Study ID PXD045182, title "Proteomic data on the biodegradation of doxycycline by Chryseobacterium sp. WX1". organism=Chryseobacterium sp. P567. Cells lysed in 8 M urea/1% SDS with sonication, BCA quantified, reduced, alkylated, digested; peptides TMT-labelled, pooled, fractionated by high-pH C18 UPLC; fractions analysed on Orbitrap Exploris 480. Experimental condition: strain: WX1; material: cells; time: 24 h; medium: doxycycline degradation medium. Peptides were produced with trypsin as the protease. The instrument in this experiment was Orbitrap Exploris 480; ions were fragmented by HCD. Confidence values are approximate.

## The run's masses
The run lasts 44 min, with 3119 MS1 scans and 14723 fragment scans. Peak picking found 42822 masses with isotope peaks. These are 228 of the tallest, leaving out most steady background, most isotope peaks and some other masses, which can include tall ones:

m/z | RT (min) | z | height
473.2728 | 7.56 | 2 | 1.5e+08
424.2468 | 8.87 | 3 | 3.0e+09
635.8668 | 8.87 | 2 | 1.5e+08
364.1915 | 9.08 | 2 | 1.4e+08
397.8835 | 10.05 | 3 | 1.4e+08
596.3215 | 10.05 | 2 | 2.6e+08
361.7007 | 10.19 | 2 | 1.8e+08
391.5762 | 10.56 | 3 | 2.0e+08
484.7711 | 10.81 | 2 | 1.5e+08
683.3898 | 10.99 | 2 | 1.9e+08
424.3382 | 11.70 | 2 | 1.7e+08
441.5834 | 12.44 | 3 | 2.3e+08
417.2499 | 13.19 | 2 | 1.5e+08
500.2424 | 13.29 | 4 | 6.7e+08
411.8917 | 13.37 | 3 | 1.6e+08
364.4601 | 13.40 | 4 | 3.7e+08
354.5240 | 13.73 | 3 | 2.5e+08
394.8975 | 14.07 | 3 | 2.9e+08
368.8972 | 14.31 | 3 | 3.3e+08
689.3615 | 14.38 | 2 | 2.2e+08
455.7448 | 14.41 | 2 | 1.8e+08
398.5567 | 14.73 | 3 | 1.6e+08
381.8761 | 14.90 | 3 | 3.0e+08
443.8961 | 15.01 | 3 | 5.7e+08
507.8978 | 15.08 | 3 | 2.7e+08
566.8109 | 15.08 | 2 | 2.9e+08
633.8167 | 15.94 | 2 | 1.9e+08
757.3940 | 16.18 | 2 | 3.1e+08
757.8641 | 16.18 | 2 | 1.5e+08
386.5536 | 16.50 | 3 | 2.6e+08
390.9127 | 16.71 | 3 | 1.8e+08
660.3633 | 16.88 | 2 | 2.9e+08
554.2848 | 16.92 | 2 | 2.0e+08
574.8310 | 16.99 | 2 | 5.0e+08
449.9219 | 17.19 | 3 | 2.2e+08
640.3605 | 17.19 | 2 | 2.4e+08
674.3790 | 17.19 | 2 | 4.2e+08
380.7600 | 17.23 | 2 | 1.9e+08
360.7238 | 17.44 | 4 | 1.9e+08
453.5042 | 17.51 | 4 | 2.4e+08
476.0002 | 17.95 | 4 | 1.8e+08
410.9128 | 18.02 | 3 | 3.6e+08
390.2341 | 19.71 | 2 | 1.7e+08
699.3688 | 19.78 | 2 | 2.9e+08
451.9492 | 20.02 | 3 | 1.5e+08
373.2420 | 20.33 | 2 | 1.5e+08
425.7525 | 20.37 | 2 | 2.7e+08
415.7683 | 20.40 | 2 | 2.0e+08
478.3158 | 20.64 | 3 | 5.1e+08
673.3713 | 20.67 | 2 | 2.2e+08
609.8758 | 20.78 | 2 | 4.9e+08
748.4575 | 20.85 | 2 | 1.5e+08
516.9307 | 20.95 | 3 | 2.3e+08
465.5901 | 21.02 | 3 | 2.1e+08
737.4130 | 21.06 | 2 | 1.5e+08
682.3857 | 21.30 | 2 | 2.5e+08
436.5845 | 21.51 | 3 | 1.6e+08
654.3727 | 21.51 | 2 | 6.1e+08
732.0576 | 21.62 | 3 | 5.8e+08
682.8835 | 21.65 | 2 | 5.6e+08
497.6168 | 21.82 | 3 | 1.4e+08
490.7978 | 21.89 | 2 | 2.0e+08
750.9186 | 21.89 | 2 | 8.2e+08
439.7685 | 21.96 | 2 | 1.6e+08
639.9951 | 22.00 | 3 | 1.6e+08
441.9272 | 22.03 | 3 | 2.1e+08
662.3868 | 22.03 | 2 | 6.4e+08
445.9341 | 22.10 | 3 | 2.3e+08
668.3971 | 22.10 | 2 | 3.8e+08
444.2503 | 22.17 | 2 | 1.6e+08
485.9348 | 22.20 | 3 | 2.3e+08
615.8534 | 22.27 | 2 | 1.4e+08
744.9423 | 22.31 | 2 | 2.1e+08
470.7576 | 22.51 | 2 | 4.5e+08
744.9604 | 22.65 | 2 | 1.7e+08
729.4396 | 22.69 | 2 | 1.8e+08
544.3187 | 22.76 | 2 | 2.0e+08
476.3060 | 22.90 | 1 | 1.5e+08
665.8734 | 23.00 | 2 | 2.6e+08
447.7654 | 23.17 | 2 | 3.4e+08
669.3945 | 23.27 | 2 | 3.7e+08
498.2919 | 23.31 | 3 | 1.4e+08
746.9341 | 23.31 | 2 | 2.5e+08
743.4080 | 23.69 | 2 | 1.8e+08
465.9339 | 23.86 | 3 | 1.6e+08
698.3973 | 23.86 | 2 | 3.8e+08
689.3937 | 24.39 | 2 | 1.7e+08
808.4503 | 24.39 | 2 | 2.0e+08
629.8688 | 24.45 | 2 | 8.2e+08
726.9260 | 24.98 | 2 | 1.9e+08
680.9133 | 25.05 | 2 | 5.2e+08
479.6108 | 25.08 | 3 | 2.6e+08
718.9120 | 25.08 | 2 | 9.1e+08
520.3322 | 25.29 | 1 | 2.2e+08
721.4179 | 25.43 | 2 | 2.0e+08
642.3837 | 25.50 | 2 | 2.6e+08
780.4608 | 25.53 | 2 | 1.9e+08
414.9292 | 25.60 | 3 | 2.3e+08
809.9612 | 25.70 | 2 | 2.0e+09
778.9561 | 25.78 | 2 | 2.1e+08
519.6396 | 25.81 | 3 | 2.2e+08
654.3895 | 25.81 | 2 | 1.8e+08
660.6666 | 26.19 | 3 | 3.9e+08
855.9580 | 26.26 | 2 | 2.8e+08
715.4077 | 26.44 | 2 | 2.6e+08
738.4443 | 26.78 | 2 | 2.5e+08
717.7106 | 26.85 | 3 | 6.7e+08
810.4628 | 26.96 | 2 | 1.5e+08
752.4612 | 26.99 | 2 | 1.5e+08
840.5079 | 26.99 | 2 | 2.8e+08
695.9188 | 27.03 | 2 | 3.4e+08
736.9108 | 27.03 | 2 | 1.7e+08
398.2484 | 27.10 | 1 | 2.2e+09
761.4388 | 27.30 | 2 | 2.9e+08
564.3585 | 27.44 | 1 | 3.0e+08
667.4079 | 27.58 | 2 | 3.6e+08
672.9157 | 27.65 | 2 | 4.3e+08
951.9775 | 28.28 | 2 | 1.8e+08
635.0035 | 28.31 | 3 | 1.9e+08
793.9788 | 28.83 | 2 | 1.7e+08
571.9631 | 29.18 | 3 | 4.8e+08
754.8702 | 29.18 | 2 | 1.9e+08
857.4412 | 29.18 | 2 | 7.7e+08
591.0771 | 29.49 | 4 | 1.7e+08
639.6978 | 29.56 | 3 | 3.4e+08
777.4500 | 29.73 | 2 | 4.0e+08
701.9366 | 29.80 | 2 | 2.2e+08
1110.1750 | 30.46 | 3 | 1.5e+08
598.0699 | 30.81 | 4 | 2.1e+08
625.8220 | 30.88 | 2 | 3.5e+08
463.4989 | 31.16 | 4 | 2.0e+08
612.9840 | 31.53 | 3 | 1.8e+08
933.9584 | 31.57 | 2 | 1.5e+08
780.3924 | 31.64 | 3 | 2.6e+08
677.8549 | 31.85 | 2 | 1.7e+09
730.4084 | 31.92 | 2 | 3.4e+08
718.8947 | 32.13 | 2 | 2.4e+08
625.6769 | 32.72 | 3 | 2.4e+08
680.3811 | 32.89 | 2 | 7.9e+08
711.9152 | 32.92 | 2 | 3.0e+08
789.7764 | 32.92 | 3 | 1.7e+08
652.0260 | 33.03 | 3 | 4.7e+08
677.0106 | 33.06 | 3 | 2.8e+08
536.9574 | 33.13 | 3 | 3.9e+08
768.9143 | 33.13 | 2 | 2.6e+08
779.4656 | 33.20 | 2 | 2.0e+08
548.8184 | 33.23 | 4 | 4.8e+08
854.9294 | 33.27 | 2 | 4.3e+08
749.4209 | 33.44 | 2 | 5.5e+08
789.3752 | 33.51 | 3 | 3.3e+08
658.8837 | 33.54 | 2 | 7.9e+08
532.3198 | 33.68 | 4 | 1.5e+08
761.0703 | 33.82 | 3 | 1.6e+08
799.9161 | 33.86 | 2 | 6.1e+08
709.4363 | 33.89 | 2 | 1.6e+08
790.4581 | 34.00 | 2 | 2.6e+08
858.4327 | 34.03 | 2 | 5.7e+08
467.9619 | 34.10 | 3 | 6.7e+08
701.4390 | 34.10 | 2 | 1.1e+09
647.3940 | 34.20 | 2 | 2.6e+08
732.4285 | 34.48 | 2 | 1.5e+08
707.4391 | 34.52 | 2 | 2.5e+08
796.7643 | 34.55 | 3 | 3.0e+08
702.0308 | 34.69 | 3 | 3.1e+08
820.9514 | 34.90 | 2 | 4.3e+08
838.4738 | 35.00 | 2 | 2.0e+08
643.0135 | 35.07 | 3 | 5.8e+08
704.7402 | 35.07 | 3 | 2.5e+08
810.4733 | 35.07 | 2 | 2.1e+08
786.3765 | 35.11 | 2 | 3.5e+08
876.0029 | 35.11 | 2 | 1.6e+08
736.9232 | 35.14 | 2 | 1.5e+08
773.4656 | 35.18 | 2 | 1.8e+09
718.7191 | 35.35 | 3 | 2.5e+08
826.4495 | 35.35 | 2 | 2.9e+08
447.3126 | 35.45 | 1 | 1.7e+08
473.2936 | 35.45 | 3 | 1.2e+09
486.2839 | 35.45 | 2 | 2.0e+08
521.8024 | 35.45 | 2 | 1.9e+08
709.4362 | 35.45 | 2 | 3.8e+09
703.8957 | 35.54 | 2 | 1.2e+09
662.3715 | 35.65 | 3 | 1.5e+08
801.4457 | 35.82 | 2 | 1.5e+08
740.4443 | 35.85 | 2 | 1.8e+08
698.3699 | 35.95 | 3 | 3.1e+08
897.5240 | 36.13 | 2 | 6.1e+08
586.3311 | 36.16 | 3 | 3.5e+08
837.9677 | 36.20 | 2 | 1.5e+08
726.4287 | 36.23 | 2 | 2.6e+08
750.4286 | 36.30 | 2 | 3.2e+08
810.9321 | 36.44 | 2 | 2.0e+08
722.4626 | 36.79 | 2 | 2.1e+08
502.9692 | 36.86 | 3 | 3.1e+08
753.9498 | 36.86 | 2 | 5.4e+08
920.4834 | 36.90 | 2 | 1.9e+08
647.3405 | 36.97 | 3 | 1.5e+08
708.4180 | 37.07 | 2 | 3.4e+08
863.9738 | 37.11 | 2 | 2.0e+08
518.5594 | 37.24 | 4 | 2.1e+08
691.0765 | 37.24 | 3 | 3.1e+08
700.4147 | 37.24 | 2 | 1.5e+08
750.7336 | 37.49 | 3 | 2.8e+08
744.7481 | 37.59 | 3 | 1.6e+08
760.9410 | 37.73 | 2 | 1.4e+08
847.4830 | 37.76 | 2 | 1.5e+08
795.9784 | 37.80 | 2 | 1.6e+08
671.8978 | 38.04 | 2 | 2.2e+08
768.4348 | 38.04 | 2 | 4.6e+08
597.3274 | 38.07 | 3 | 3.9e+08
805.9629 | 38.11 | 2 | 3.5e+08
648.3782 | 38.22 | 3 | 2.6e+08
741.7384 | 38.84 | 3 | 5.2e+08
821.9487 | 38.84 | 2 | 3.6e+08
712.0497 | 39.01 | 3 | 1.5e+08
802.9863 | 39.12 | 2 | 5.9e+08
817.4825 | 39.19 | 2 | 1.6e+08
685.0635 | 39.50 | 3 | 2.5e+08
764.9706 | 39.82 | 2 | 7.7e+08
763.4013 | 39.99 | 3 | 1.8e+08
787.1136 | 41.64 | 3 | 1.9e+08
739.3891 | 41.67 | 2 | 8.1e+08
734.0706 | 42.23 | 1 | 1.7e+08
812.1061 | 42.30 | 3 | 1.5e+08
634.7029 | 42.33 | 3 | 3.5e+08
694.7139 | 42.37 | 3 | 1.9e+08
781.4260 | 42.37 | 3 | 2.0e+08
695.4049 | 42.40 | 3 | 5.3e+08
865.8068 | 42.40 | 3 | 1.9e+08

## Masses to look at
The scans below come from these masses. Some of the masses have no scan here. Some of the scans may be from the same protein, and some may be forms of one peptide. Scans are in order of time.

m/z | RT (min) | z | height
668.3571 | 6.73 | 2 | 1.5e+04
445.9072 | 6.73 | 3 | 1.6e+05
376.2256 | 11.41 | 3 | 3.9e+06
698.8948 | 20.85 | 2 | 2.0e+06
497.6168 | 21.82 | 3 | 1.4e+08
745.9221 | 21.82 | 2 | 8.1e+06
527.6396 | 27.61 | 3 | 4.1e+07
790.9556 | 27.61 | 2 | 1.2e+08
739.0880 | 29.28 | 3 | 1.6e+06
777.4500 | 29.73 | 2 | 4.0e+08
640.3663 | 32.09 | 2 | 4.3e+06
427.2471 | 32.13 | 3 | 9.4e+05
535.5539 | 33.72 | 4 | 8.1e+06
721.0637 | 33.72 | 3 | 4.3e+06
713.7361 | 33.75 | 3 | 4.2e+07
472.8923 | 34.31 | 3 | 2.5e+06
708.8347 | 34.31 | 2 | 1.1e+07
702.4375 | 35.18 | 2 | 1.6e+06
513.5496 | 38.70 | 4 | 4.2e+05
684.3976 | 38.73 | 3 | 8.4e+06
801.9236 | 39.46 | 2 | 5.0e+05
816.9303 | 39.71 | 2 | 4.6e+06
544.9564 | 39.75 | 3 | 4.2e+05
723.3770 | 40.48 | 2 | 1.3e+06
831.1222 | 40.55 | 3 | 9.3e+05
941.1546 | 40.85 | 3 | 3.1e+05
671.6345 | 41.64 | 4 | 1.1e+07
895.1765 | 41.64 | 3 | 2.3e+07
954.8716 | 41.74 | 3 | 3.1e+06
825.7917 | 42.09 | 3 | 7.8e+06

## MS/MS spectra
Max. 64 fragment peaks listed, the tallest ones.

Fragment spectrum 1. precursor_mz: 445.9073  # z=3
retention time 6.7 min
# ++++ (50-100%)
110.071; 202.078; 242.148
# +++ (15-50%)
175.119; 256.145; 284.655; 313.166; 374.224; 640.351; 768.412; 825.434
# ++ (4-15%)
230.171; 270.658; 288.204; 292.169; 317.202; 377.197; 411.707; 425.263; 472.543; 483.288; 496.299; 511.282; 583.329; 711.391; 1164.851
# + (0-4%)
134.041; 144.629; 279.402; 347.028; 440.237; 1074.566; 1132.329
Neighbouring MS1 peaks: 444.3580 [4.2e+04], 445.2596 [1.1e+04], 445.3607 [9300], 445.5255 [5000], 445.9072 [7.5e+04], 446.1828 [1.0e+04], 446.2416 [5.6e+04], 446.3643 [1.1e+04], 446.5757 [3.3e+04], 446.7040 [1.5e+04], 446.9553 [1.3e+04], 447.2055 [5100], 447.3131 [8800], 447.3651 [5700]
Ion assignments: 175.119 y1+ +R, 288.204 y2+ +L, 425.263 y3+ +H, 496.299 y4+ +A, 583.329 y5+ +S, 292.169 y5++, 640.351 y6+ +G, 711.391 y7+ +A, 768.412 y8+ +G, 825.434 y9+ +G, 317.202 b1+ +[+229.1629]-S, 374.224 b2+ +G, 511.282 b3+ +H, 256.145 b3++, 284.655 b4++ +G, 313.166 b5++ +G, 377.197 b7++ +AG, 411.707 b8-H2O++, 483.288 a3+, 440.237 precursor-NH3+++, 110.071 immonium H, 230.171 tag ion
Putative peptide: [+229.1629]-SGHGGAGSAHLR (secure)

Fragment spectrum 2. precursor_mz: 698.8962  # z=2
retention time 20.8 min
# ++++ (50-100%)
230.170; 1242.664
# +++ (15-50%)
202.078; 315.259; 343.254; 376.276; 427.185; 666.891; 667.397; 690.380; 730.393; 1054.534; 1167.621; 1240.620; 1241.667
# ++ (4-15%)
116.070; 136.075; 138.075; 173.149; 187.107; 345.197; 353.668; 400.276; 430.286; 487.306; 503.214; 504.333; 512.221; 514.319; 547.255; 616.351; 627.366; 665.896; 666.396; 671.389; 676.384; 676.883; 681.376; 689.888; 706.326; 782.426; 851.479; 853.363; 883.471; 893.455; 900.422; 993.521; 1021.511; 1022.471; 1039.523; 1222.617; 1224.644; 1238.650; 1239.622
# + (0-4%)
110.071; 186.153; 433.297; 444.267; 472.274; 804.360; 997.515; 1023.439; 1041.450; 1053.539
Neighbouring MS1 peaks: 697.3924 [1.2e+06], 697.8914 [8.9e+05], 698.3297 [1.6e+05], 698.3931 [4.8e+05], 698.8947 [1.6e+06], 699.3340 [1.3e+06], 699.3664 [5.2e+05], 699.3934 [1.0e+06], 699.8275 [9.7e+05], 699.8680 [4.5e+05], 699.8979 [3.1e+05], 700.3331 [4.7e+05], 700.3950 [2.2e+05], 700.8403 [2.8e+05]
Ion assignments: 376.276 y1+ +K[+229.1629], 504.333 y2+ +Q, 667.397 y3+ +Y, 782.426 y4+ +D, 883.471 y5+ +T, 997.515 y6+ +N, 1054.534 y7+ +G, 343.254 b1+ +[+229.1629]-I, 400.276 b2+ +G, 514.319 b3+ +N, 730.393 b5+ +TD, 893.455 b6+ +Y, 1021.511 b7+ +Q, 487.306 y2-NH3+, 315.259 a1+, 993.521 a7+, 689.888 precursor-H2O++, 690.380 precursor-NH3++, 136.075 immonium Y, 230.170 tag ion
Putative peptide: [+229.1629]-IGNTDYQK[+229.1629] (secure)

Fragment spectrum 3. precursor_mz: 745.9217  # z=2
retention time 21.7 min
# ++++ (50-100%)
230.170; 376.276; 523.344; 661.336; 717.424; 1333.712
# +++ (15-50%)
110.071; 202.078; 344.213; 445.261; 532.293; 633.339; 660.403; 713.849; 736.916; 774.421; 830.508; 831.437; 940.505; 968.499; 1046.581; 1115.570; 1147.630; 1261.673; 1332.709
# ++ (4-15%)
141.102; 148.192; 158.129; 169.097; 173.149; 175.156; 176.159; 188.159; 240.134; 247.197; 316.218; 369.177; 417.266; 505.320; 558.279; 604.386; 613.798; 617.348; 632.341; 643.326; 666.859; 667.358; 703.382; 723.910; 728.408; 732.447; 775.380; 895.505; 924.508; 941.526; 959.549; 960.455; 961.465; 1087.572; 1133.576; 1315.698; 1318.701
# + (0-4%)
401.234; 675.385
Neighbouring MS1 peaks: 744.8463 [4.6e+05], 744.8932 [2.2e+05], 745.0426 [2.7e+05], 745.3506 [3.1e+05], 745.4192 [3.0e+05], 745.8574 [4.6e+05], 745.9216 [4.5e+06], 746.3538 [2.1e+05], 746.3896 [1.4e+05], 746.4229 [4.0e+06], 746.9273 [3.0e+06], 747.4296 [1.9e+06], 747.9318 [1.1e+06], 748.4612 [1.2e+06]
Ion assignments: 376.276 y1+ +K[+229.1629], 523.344 y2+ +F, 660.403 y3+ +H, 717.424 y4+ +G, 830.508 y5+ +I, 959.549 y6+ +E, 1046.581 y7+ +S, 1147.630 y8+ +T, 344.213 b1+ +[+229.1629]-N, 445.261 b2+ +T, 532.293 b3+ +S, 661.336 b4+ +E, 774.421 b5+ +I, 831.437 b6+ +G, 968.499 b7+ +H, 1115.570 b8+ +F, 643.326 b4-H2O+, 316.218 a1+, 417.266 a2+, 633.339 a4+, 940.505 a7+, 1087.572 a8+, 736.916 precursor-H2O++, 110.071 immonium H, 230.170 tag ion
Putative peptide: [+229.1629]-NTSEIGHFK[+229.1629] (secure)

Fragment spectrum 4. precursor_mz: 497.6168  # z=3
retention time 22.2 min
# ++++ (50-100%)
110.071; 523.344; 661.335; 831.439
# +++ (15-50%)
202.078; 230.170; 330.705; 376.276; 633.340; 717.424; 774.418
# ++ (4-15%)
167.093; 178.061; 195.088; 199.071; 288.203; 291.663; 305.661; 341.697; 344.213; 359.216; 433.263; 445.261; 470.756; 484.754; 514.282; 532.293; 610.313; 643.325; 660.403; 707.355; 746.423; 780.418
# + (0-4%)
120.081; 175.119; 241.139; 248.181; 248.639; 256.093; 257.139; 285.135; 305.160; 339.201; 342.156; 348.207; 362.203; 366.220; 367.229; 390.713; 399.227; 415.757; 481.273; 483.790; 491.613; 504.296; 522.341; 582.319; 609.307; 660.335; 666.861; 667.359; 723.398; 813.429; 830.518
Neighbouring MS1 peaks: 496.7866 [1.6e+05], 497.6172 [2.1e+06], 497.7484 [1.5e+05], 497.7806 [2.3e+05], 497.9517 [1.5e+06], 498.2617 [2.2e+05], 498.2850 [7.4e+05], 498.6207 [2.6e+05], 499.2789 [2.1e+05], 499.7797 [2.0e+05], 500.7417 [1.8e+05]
Same neutral mass as scan 3, at another charge. The peaks in common include scan 3's b3+, b4+, b5+, b6+, y1+, y2+, y3+ and y4+.
Ion assignments: 376.276 y1+ +K[+229.1629], 523.344 y2+ +F, 660.403 y3+ +H, 330.705 y3++, 717.424 y4+ +G, 359.216 y4++, 415.757 y5++ +I, 344.213 b1+ +[+229.1629]-N, 445.261 b2+ +T, 532.293 b3+ +S, 661.335 b4+ +E, 774.418 b5+ +I, 831.439 b6+ +G, 484.754 b7++ +H, 514.282 b3-H2O+, 643.325 b4-H2O+, 813.429 b6-H2O+, 504.296 a3+, 633.340 a4+, 746.423 a5+, 491.613 precursor-H2O+++, 167.093 GH-CO internal, 195.088 GH internal, 257.139 HF-CO internal, 285.135 HF internal, 342.156 GHF internal, 110.071 immonium H, 120.081 immonium F, 230.170 tag ion
Putative peptide: [+229.1629]-NTSEIGHFK[+229.1629] (secure)

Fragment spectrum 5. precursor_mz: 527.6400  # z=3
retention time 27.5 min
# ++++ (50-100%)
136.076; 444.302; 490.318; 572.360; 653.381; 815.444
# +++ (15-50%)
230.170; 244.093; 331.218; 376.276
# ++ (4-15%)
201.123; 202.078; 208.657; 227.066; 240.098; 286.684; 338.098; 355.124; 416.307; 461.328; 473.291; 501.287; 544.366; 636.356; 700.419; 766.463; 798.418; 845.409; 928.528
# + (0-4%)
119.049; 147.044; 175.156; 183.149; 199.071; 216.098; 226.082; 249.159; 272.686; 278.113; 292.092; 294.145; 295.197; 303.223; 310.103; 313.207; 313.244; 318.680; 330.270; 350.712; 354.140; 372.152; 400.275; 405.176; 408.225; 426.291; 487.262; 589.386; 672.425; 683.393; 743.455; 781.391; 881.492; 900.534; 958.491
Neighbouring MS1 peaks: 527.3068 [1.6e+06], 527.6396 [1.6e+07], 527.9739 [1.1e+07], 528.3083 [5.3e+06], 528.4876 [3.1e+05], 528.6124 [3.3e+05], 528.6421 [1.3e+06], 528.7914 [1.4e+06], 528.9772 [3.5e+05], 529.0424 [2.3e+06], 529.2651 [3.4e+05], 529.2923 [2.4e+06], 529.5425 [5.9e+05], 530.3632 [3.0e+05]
Ion assignments: 376.276 y1+ +K[+229.1629], 490.318 y2+ +N, 653.381 y3+ +Y, 766.463 y4+ +I, 881.492 y5+ +D, 331.218 b1+ +[+229.1629]-T, 444.302 b2+ +I, 572.360 b3+ +Q, 700.419 b4+ +Q, 815.444 b5+ +D, 928.528 b6+ +I, 473.291 y2-NH3+, 636.356 y3-NH3+, 318.680 y3-NH3++, 426.291 b2-H2O+, 683.393 b4-NH3+, 798.418 b5-NH3+, 303.223 a1+, 416.307 a2+, 544.366 a3+, 672.425 a4+, 900.534 a6+, 216.098 QD-CO internal, 244.093 QD internal, 278.113 YN internal, 372.152 QQD internal, 136.076 immonium Y, 230.170 tag ion
Putative peptide: [+229.1629]-TIQQDIYNK[+229.1629] (secure)

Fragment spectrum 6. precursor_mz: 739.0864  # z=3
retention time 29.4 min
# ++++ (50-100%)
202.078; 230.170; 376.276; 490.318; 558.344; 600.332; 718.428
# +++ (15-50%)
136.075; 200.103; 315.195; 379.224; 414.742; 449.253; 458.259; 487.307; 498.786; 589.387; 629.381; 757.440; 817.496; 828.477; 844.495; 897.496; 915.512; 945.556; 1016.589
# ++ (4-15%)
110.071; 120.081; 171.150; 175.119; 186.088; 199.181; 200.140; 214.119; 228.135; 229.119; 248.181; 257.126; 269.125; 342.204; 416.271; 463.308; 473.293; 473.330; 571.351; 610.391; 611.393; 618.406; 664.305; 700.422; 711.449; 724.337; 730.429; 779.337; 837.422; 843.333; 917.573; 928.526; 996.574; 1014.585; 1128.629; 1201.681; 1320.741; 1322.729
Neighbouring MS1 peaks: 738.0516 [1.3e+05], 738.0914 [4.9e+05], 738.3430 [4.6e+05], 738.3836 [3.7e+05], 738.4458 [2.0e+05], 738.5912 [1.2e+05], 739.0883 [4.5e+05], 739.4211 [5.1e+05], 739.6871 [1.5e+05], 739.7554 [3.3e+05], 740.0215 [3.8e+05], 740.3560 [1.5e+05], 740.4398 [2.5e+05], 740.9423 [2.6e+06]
Ion assignments: 376.276 y1+ +K[+229.1629], 490.318 y2+ +N, 589.387 y3+ +V, 718.428 y4+ +E, 817.496 y5+ +V, 945.556 y6+ +Q, 1016.589 y7+ +A, 1201.681 y9+ +NA, 416.271 b2+ +[+229.1629]-SV, 487.307 b3+ +A, 558.344 b4+ +A, 629.381 b5+ +A, 757.440 b6+ +Q, 828.477 b7+ +A, 915.512 b8+ +S, 1014.585 b9+ +V, 1128.629 b10+ +N, 473.293 y2-NH3+, 700.422 y4-H2O+, 928.526 y6-NH3+, 897.496 b8-H2O+, 996.574 b9-H2O+, 186.088 NA internal, 200.103 AQ internal, 200.140 QV-CO internal, 214.119 VN internal, 228.135 QV internal, 229.119 VE internal, 257.126 NAA internal, 230.170 tag ion
Putative peptide: [+229.1629]-SVAAAQASVNAAQVEVNK[+229.1629] (secure)

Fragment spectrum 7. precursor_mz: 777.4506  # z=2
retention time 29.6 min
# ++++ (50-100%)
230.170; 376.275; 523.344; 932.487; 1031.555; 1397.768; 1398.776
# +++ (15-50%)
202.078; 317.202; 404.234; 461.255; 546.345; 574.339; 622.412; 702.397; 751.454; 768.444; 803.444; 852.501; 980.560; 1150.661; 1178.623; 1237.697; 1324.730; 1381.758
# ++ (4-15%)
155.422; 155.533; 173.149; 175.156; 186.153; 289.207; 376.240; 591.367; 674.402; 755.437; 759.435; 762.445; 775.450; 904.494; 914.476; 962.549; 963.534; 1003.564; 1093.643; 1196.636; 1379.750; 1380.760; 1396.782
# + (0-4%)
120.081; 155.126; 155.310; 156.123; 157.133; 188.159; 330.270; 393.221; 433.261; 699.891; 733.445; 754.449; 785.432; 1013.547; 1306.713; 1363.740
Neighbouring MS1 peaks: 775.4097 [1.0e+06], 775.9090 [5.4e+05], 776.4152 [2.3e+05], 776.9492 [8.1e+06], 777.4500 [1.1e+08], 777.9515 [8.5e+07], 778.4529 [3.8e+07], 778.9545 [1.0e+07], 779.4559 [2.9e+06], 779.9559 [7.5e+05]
Ion assignments: 376.275 y1+ +K[+229.1629], 523.344 y2+ +F, 622.412 y3+ +V, 751.454 y4+ +E, 852.501 y5+ +T, 980.560 y6+ +Q, 1093.643 y7+ +I, 1150.661 y8+ +G, 1237.697 y9+ +S, 317.202 b1+ +[+229.1629]-S, 404.234 b2+ +S, 461.255 b3+ +G, 574.339 b4+ +I, 702.397 b5+ +Q, 803.444 b6+ +T, 932.487 b7+ +E, 1031.555 b8+ +V, 1178.623 b9+ +F, 733.445 y4-H2O+, 962.549 y6-H2O+, 963.534 y6-NH3+, 785.432 b6-H2O+, 914.476 b7-H2O+, 1013.547 b8-H2O+, 289.207 a1+, 376.240 a2+, 433.261 a3+, 546.345 a4+, 674.402 a5+, 775.450 a6+, 904.494 a7+, 1003.564 a8+, 768.444 precursor-H2O++, 120.081 immonium F, 230.170 tag ion
Putative peptide: [+229.1629]-SSGIQTEVFK[+229.1629] (secure)

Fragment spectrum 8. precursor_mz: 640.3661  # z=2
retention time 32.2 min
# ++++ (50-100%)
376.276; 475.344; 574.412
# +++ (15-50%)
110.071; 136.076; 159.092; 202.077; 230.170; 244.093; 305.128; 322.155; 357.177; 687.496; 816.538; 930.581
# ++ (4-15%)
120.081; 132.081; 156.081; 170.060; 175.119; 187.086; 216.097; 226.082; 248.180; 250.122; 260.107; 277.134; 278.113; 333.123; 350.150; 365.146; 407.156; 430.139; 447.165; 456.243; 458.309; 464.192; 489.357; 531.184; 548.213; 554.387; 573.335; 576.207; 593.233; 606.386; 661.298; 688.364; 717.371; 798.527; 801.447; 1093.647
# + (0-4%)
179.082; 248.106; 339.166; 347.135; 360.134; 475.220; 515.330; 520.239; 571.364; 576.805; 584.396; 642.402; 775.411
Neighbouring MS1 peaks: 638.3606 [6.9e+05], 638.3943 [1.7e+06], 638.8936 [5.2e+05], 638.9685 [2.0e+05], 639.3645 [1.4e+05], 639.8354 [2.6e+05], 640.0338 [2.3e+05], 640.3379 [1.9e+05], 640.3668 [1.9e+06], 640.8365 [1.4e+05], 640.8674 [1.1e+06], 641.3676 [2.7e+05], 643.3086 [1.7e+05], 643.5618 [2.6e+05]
Ion assignments: 376.276 y1+ +K[+229.1629], 475.344 y2+ +V, 574.412 y3+ +V, 687.496 y4+ +L, 816.538 y5+ +E, 930.581 y6+ +N, 1093.647 y7+ +Y, 350.150 b2+ +WY, 464.192 b3+ +N, 593.233 b4+ +E, 798.527 y5-H2O+, 447.165 b3-NH3+, 576.207 b4-NH3+, 322.155 a2+, 216.097 NE-CO internal, 226.082 NE-H2O internal, 244.093 NE internal, 278.113 YN internal, 339.166 NEL-H2O internal, 357.177 NEL internal, 407.156 YNE internal, 456.243 NELV internal, 520.239 YNEL internal, 136.076 immonium Y, 159.092 immonium W, 230.170 tag ion
Putative peptide: WYNELVVK[+229.1629] (secure)

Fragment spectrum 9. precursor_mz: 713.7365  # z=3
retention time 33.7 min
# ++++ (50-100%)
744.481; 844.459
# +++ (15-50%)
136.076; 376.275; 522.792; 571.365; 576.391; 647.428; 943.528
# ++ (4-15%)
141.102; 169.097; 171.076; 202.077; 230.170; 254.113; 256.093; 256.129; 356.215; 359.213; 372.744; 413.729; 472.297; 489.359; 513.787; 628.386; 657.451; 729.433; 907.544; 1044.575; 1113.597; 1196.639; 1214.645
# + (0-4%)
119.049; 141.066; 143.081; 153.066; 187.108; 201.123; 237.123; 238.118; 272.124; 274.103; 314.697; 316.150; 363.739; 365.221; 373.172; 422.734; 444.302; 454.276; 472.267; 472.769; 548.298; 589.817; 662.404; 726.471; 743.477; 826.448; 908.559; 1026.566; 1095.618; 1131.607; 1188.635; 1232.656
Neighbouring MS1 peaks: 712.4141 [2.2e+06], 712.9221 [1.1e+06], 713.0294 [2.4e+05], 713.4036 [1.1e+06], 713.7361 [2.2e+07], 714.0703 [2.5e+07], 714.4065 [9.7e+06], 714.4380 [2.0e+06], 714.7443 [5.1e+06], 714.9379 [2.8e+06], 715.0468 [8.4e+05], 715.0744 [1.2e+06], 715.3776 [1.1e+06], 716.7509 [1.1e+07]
Ion assignments: 376.275 y1+ +K[+229.1629], 489.359 y2+ +L, 576.391 y3+ +S, 647.428 y4+ +A, 744.481 y5+ +P, 372.744 y5++, 907.544 y6+ +Y, 454.276 y6++, 1095.618 y8+ +ST, 359.213 b1+ +[+229.1629]-E, 472.297 b2+ +I, 571.365 b3+ +V, 628.386 b4+ +G, 729.433 b5+ +T, 844.459 b6+ +D, 943.528 b7+ +V, 1044.575 b8+ +T, 1131.607 b9+ +S, 1232.656 b10+ +T, 726.471 y5-H2O+, 363.739 y5-H2O++, 826.448 b6-H2O+, 1026.566 b8-H2O+, 1113.597 b9-H2O+, 1214.645 b10-H2O+, 444.302 a2+, 141.102 PA-CO internal, 169.097 PA internal, 201.123 VT internal, 238.118 PAS-H2O internal, 256.093 GTD-H2O internal, 256.129 PAS internal, 274.103 GTD internal, 316.150 TDV internal, 373.172 VGTD internal, 136.076 immonium Y, 230.170 tag ion
Putative peptide: [+229.1629]-EIVGTDVTSTYPASLK[+229.1629] (secure)

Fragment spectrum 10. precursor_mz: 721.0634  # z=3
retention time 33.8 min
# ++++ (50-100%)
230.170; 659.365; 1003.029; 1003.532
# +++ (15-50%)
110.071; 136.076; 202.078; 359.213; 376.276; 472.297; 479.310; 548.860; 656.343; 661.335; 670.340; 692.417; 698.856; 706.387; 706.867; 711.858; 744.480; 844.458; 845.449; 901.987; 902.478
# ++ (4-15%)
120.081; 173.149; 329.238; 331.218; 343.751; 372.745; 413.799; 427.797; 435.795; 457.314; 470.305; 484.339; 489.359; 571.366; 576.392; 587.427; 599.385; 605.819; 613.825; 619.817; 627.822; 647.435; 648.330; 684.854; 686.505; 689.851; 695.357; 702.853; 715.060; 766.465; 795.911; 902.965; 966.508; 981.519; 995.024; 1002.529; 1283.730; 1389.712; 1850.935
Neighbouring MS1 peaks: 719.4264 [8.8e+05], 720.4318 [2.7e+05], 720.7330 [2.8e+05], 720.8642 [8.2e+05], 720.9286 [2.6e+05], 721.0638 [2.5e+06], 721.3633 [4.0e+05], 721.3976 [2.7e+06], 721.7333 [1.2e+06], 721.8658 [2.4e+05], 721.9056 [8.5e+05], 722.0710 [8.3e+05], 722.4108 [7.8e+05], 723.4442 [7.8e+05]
Ion assignments: nothing assigned
Putative peptide: not identified

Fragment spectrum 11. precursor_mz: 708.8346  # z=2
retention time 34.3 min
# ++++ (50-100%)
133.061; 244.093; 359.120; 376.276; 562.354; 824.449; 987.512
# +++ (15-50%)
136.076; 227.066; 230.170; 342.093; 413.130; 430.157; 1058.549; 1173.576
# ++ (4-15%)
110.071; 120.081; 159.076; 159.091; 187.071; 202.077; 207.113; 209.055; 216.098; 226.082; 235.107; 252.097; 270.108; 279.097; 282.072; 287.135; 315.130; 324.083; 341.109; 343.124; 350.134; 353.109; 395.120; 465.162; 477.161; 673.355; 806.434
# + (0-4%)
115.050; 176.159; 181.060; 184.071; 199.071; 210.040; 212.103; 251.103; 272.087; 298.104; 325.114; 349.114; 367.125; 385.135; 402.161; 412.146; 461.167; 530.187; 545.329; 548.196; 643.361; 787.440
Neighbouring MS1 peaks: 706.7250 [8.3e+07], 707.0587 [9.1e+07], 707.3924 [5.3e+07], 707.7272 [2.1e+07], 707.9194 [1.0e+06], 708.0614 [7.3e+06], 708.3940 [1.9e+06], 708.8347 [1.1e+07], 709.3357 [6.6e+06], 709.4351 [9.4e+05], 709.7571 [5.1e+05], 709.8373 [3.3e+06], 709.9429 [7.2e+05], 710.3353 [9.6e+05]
Ion assignments: 376.276 y1+ +K[+229.1629], 562.354 y2+ +W, 824.449 y4+ +DF, 987.512 y5+ +Y, 1058.549 y6+ +A, 1173.576 y7+ +D, 244.093 b2+ +DQ, 359.120 b3+ +D, 430.157 b4+ +A, 545.329 y2-NH3+, 806.434 y4-H2O+, 226.082 b2-H2O+, 227.066 b2-NH3+, 341.109 b3-H2O+, 342.093 b3-NH3+, 412.146 b4-H2O+, 413.130 b4-NH3+, 216.098 a2+, 402.161 a4+, 159.076 DA-CO internal, 187.071 DA internal, 207.113 AY-CO internal, 235.107 AY internal, 251.103 YD-CO internal, 279.097 YD internal, 315.130 QDA internal, 350.134 DAY internal, 465.162 DAYD internal, 120.081 immonium F, 136.076 immonium Y, 159.091 immonium W, 230.170 tag ion
Putative peptide: DQDAYDFWK[+229.1629] (secure)

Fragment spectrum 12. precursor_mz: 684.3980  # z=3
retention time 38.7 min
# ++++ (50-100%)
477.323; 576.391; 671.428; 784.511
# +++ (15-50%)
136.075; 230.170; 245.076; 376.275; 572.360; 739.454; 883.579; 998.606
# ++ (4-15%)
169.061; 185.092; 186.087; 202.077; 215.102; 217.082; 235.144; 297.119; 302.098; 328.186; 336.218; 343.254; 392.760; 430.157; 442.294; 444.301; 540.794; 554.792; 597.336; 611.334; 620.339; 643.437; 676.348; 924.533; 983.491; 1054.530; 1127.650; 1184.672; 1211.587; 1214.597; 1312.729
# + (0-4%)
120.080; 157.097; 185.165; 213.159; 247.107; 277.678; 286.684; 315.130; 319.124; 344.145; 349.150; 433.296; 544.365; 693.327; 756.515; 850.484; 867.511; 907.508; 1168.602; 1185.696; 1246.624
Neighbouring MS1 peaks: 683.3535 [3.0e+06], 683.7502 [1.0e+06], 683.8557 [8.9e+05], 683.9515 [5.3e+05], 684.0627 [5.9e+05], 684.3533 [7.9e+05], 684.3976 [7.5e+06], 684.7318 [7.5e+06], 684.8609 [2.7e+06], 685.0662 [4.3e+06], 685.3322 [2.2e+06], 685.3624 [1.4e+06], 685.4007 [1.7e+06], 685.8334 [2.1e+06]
Ion assignments: 376.275 y1+ +K[+229.1629], 477.323 y2+ +T, 576.391 y3+ +V, 739.454 y4+ +Y, 867.511 y5+ +Q, 924.533 y6+ +G, 1168.602 y8+ +DE, 343.254 b1+ +[+229.1629]-I, 444.301 b2+ +T, 572.360 b3+ +Q, 671.428 b4+ +V, 784.511 b5+ +L, 883.579 b6+ +V, 998.606 b7+ +D, 1127.650 b8+ +E, 1184.672 b9+ +G, 1312.729 b10+ +Q, 850.484 y5-NH3+, 907.508 y6-NH3+, 544.365 a3+, 643.437 a4+, 756.515 a5+, 185.165 VL-CO internal, 186.087 GQ internal, 213.159 VL internal, 215.102 VD internal, 217.082 DE-CO internal, 245.076 DE internal, 297.119 EGQ-H2O internal, 302.098 DEG internal, 315.130 EGQ internal, 328.186 LVD internal, 344.145 VDE internal, 349.150 GQY internal, 430.157 DEGQ internal, 136.075 immonium Y, 230.170 tag ion
Putative peptide: [+229.1629]-ITQVLVDEGQYVTK[+229.1629] (secure)

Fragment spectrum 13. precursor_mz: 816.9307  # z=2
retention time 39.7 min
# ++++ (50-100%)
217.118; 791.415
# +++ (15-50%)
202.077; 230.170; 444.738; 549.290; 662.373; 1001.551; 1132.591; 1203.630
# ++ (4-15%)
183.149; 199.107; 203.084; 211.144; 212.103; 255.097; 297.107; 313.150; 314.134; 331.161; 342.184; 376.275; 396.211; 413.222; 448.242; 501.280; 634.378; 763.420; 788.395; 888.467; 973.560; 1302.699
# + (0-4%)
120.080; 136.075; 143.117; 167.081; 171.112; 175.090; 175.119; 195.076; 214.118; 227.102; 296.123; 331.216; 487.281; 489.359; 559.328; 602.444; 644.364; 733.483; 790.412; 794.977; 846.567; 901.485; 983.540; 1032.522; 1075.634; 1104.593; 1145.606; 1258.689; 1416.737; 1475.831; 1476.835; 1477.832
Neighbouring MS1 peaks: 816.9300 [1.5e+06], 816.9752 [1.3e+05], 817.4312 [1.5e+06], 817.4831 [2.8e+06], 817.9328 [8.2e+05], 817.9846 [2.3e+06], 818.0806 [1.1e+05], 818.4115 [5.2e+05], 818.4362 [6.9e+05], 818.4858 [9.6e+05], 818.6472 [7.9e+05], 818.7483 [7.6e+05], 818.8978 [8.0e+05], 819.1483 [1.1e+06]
Ion assignments: 217.118 y2+ +PT, 331.161 y3+ +N, 448.242 b2+ +[+229.1629]-SM, 549.290 b3+ +T, 662.373 b4+ +I, 791.415 b5+ +E, 888.467 b6+ +P, 1001.551 b7+ +I, 1132.591 b8+ +M, 1203.630 b9+ +A, 1302.699 b10+ +V, 1416.737 b11+ +N, 199.107 y2-H2O+, 313.150 y3-H2O+, 314.134 y3-NH3+, 644.364 b4-H2O+, 983.540 b7-H2O+, 634.378 a4+, 763.420 a5+, 973.560 a7+, 1104.593 a8+, 143.117 AV-CO internal, 171.112 AV internal, 175.090 MA-CO internal, 183.149 PI-CO internal, 203.084 MA internal, 211.144 PI internal, 212.103 NP internal, 214.118 VN internal, 227.102 EP internal, 342.184 PIM internal, 413.222 PIMA internal, 230.170 tag ion
Putative peptide: [+229.1629]-SMTIEPIMAVNPT (secure)

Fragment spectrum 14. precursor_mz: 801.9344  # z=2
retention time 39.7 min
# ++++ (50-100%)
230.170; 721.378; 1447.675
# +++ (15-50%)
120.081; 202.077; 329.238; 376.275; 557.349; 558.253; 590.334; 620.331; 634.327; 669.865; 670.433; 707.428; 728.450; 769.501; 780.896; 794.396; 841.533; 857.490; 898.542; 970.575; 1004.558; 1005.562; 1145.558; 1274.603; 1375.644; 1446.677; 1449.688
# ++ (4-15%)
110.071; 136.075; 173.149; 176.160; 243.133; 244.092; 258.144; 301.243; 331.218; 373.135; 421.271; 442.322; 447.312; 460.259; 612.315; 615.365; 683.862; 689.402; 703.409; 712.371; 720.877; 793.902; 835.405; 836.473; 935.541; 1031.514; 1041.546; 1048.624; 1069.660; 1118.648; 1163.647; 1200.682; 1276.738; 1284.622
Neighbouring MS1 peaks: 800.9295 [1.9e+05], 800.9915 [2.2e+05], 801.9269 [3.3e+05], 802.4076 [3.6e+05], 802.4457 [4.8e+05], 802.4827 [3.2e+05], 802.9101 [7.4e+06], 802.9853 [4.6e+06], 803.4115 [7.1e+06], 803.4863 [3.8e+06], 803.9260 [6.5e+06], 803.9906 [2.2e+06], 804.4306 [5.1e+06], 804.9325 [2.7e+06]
Ion assignments: nothing assigned
Putative peptide: no confident match

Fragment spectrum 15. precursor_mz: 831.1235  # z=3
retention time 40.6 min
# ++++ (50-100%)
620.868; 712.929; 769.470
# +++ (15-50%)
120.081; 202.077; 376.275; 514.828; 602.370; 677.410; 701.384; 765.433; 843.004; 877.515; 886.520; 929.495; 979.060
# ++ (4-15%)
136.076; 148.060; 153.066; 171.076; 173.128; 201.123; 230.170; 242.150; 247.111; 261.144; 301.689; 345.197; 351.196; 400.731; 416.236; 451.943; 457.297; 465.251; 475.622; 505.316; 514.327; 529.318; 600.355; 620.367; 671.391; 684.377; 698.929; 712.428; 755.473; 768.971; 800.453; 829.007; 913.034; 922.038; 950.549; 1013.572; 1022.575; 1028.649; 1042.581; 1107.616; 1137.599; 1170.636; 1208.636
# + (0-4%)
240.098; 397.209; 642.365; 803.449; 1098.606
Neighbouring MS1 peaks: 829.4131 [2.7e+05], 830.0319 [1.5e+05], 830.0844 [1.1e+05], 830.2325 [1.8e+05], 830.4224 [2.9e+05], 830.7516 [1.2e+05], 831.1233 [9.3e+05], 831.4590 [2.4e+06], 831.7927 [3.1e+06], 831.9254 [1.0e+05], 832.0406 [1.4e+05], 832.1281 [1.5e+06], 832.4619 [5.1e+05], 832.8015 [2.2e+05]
Ion assignments: 376.275 y1+ +K[+229.1629], 505.316 y2+ +E, 602.370 y3+ +P, 301.689 y3++, 765.433 y4+ +Y, 1022.575 y7+ +GSL, 1137.599 y8+ +N[+0.9840], 1208.636 y9+ +A, 457.297 b2+ +[+229.1629]-NL, 701.384 b4+ +PM[+15.9949], 800.453 b5+ +V, 929.495 b6+ +E, 1042.581 b7+ +L, 1170.636 b8+ +Q, 136.076 immonium Y, 230.170 tag ion
Putative peptide: [+229.1629]-NLPM[+15.9949]VELQLAN[+0.9840]GSLYPEK[+229.1629] (probable)

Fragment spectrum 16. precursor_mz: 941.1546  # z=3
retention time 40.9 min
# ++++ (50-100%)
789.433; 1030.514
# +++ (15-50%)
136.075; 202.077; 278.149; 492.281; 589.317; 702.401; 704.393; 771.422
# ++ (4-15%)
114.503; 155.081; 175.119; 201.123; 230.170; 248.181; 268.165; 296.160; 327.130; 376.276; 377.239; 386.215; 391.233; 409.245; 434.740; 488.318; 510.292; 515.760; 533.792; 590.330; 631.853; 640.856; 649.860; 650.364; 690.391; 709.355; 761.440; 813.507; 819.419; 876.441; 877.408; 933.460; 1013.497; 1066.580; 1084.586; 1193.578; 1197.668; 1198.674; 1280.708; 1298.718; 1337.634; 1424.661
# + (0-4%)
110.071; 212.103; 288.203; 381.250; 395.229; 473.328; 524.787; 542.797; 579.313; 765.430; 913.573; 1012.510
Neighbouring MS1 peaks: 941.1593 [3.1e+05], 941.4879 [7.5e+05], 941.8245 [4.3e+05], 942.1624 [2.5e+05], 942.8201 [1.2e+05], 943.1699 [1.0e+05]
Ion assignments: 175.119 y1+ +R, 288.203 y2+ +I, 488.318 y4+ +TV, 704.393 y6+ +SE, 819.419 y7+ +N[+0.9840], 876.441 y8+ +G, 933.460 y9+ +G, 1030.514 y10+ +P, 515.760 y10++, 1193.578 y11+ +Y, 1337.634 y13+ +GS, 1424.661 y14+ +S, 377.239 b1+ +[+229.1629]-F, 589.317 b3+ +PD, 702.401 b4+ +I, 789.433 b5+ +S, 1084.586 b8+ +PPT, 1197.668 b9+ +I, 1298.718 b10+ +T, 1012.510 y10-H2O+, 1013.497 y10-NH3+, 771.422 b5-H2O+, 1066.580 b8-H2O+, 1280.708 b10-H2O+, 761.440 a5+, 155.081 PG internal, 201.123 IS internal, 212.103 PGG internal, 278.149 PPT-H2O internal, 296.160 PPT internal, 327.130 PGGN[+0.9840] internal, 395.229 ISPP internal, 409.245 PPTI internal, 510.292 PPTIT internal, 136.075 immonium Y, 230.170 tag ion, 1198.674 b9+ isotope
Putative peptide: [+229.1629]-FPDISPPTITVSGSYPGGN[+0.9840]SETVIR (secure)

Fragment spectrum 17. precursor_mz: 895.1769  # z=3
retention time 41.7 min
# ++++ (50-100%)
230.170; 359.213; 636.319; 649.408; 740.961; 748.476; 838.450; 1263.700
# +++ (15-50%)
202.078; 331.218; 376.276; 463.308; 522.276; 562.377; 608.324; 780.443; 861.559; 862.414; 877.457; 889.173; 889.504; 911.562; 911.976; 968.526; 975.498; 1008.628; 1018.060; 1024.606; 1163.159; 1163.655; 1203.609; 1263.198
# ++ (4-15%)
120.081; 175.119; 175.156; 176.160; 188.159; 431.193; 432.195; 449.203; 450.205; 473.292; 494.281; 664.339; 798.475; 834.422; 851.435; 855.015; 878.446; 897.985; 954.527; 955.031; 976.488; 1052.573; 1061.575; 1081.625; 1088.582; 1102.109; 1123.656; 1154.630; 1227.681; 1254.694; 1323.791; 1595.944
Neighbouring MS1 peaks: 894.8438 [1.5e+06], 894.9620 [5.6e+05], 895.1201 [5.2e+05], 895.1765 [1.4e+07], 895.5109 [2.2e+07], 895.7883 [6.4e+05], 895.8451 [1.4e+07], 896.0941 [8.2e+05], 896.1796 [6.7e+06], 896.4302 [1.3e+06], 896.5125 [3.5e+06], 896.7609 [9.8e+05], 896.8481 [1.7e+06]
Ion assignments: 376.276 y1+ +K[+229.1629], 463.308 y2+ +S, 562.377 y3+ +V, 649.408 y4+ +S, 748.476 y5+ +V, 861.559 y6+ +I, 1008.628 y7+ +F, 1123.656 y8+ +D, 740.961 y9++ +K[+229.1629], 1595.944 y10+ +D, 798.475 y10++, 855.015 y11++ +L, 911.562 y12++ +L, 1024.606 y14++ +PE, 1081.625 y15++ +N, 1163.159 y16++ +Y, 359.213 b1+ +[+229.1629]-E, 522.276 b2+ +Y, 636.319 b3+ +N, 862.414 b5+ +PE, 975.498 b6+ +L, 1088.582 b7+ +L, 1203.609 b8+ +D, 838.450 b10++ +K[+229.1629]D, 968.526 b12++ +FI, 1018.060 b13++ +V, 1061.575 b14++ +S, 1154.630 b16++ +VS, 1052.573 b14-H2O++, 1102.109 b15-H2O++, 331.218 a1+, 494.281 a2+, 608.324 a3+, 834.422 a5+, 889.173 precursor-H2O+++, 889.504 precursor-NH3+++, 473.292 DK[+229.1629] internal, 120.081 immonium F, 230.170 tag ion, 1163.655 y16++ isotope
Putative peptide: [+229.1629]-EYNPELLDK[+229.1629]DFIVSVSK[+229.1629] (secure)

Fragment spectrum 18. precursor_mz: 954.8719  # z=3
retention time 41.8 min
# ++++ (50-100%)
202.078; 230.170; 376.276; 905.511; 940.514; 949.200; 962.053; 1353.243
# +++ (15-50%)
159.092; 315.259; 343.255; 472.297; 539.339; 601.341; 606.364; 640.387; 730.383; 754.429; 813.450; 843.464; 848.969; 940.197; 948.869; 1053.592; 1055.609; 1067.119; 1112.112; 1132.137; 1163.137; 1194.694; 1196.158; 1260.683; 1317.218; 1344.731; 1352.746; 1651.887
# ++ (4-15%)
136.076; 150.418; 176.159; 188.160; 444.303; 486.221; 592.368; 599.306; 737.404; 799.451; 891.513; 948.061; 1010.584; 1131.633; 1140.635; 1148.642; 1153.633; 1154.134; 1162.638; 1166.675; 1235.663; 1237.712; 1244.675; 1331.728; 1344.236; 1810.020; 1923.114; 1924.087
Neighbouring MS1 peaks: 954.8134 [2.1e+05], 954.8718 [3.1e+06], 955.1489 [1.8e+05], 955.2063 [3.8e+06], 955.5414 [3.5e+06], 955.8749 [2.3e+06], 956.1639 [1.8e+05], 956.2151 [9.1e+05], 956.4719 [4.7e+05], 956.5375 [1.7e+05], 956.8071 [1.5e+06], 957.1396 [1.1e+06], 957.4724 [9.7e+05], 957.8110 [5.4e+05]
Ion assignments: 376.276 y1+ +K[+229.1629], 539.339 y2+ +Y, 640.387 y3+ +T, 754.429 y4+ +N, 940.514 y5+ +W, 1053.592 y6+ +I, 1166.675 y7+ +I, 1237.712 y8+ +A, 1651.887 y12+, 1010.584 y15++ +IVR, 1067.119 y16++ +L, 1131.633 y17++ +E, 1196.158 y18++ +E, 1260.683 y19++ +E, 343.255 b1+ +[+229.1629]-L, 472.297 b2+ +E, 601.341 b3+ +E, 730.383 b4+ +E, 843.464 b5+ +L, 1055.609 b7+ +IV, 606.364 b8++ +R, 813.450 b12++, 848.969 b13++ +A, 1810.020 b14+ +I, 905.511 b14++, 1923.114 b15+ +I, 962.053 b15++, 1112.112 b17++ +WN, 1162.638 b18++ +T, 737.404 y4-NH3+, 1194.694 b8-NH3+, 1153.633 b18-H2O++, 1154.134 b18-NH3++, 1235.663 b19-NH3++, 315.259 a1+, 444.303 a2+, 948.869 precursor-H2O+++, 949.200 precursor-NH3+++, 486.221 PTSEA internal, 599.306 PTSEAI internal, 136.076 immonium Y, 159.092 immonium W, 230.170 tag ion, 1132.137 y17++ isotope, 1163.137 b18++ isotope
Putative peptide: [+229.1629]-LEEELIVRPTSEAIIWNTYK[+229.1629] (secure)

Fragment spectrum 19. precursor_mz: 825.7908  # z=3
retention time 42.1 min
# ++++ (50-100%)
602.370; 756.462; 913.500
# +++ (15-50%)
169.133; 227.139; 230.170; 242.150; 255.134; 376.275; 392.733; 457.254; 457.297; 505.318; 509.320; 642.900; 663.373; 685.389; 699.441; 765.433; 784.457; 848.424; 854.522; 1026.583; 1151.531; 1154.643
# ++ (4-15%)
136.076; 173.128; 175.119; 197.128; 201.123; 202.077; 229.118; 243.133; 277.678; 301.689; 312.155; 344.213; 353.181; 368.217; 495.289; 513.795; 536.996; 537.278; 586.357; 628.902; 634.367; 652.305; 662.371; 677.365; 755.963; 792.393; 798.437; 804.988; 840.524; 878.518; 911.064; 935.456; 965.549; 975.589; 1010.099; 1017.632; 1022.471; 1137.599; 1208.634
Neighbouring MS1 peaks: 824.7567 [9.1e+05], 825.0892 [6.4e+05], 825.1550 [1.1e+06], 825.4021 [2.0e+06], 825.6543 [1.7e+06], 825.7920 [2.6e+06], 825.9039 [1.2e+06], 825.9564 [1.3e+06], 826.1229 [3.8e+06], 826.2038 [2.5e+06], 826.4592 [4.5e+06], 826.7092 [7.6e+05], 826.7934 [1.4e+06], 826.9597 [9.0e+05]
Relative to scan 15, the neutral mass is about 16.00 Da lighter. Shared peaks include that scan's b2+, y1+, y2+, y3+, y3++, y4+, y8+ and y9+. Moved by the same mass: that scan's b4+ to 685.389, b5+ to 784.457, b6+ to 913.500, b7+ to 1026.583, b8+ to 1154.643.
Ion assignments: 376.275 y1+ +K[+229.1629], 505.318 y2+ +E, 602.370 y3+ +P, 301.689 y3++, 765.433 y4+ +Y, 878.518 y5+ +L, 965.549 y6+ +S, 1137.599 y8+ +N[+0.9840]G, 1208.634 y9+ +A, 344.213 b1+ +[+229.1629]-N, 457.297 b2+ +L, 685.389 b4+ +PM, 784.457 b5+ +V, 913.500 b6+ +E, 1026.583 b7+ +L, 1154.643 b8+ +Q, 756.462 a5+, 173.128 SL-CO internal, 201.123 SL internal, 229.118 VE internal, 242.150 LQ internal, 243.133 EL internal, 136.076 immonium Y, 230.170 tag ion
Putative peptide: [+229.1629]-NLPMVELQLAN[+0.9840]GSLYPEK[+229.1629] (probable)

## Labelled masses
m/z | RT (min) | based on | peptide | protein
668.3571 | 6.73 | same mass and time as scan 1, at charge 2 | [+229.1629]-SGHGGAGSAHLR | obg
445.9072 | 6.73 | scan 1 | [+229.1629]-SGHGGAGSAHLR | obg
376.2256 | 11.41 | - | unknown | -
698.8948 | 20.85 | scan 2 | [+229.1629]-IGNTDYQK[+229.1629] | Hemin ABC transporter substrate-binding protein (A0A411DLP3)
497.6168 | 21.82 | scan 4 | [+229.1629]-NTSEIGHFK[+229.1629] | alaS
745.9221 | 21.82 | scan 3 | [+229.1629]-NTSEIGHFK[+229.1629] | alaS
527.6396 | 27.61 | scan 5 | [+229.1629]-TIQQDIYNK[+229.1629] | proS
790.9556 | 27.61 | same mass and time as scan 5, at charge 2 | [+229.1629]-TIQQDIYNK[+229.1629] | proS
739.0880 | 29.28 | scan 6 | [+229.1629]-SVAAAQASVNAAQVEVNK[+229.1629] | Efflux RND transporter periplasmic adaptor subunit (A0A411DTL4)
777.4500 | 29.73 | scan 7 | [+229.1629]-SSGIQTEVFK[+229.1629] | Hemin ABC transporter substrate-binding protein (A0A411DLP3)
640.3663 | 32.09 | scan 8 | WYNELVVK[+229.1629] | proS
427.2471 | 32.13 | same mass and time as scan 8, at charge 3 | WYNELVVK[+229.1629] | proS
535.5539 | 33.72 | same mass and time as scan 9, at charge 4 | [+229.1629]-EIVGTDVTSTYPASLK[+229.1629] | Hemin ABC transporter substrate-binding protein (A0A411DLP3)
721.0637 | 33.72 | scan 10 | unknown | -
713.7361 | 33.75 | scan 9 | [+229.1629]-EIVGTDVTSTYPASLK[+229.1629] | Hemin ABC transporter substrate-binding protein (A0A411DLP3)
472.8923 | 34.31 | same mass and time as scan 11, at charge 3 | DQDAYDFWK[+229.1629] | a variant or close relative of alaS
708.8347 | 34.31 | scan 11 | DQDAYDFWK[+229.1629] | a variant or close relative of alaS
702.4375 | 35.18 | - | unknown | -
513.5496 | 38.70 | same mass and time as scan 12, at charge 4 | [+229.1629]-ITQVLVDEGQYVTK[+229.1629] | Efflux RND transporter periplasmic adaptor subunit (A0A411DTL4)
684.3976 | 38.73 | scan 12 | [+229.1629]-ITQVLVDEGQYVTK[+229.1629] | Efflux RND transporter periplasmic adaptor subunit (A0A411DTL4)
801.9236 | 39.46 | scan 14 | unknown | -
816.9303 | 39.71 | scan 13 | [+229.1629]-SMTIEPIMAVNPT | Hemin ABC transporter substrate-binding protein (A0A411DLP3)
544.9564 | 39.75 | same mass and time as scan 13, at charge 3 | [+229.1629]-SMTIEPIMAVNPT | Hemin ABC transporter substrate-binding protein (A0A411DLP3)
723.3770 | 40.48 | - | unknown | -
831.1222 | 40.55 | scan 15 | [+229.1629]-NLPM[+15.9949]VELQLAN[+0.9840]GSLYPEK[+229.1629] | Efflux RND transporter periplasmic adaptor subunit (A0A411DTL4)
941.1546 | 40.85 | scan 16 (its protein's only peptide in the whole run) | [+229.1629]-FPDISPPTITVSGSYPGGN[+0.9840]SETVIR | Efflux RND transporter permease subunit (A0A411DRR7) (rests on one peptide)
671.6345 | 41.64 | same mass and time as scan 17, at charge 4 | [+229.1629]-EYNPELLDK[+229.1629]DFIVSVSK[+229.1629] | obg
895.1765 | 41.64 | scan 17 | [+229.1629]-EYNPELLDK[+229.1629]DFIVSVSK[+229.1629] | obg
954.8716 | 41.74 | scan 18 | [+229.1629]-LEEELIVRPTSEAIIWNTYK[+229.1629] | proS
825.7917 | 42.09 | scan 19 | [+229.1629]-NLPMVELQLAN[+0.9840]GSLYPEK[+229.1629] | Efflux RND transporter periplasmic adaptor subunit (A0A411DTL4)

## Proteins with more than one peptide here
- Scans 1 and 17: 2 peptides of GTPase Obg (obg, A0A0N0ZXZ9, Chryseobacterium indologenes). These scans cover residues 14-25 and 265-281 of its 327 residues.
- Scans 2, 7, 9 and 13: 4 peptides of Hemin ABC transporter substrate-binding protein (EU348_08890, A0A411DLP3, Chryseobacterium indologenes). These scans cover residues 61-76, 87-99, 118-127 and 146-153 of its 292 residues.
- Scans 3, 4 and 11: 2 peptides of Alanine--tRNA ligase (alaS, A0AAD0Z382, Chryseobacterium indologenes) or of its close relatives.
- Scans 5, 8 and 18: 3 peptides of Proline--tRNA ligase (proS, A0A1N7NHM6, Chryseobacterium gambrini). These scans cover residues 14-21, 114-133 and 401-409 of its 491 residues.
- Scans 6, 12, 15 and 19: 3 peptides of Efflux RND transporter periplasmic adaptor subunit (EU348_22140, A0A411DTL4, Chryseobacterium indologenes). These scans cover residues 67-80, 109-126 and 246-263 of its 395 residues.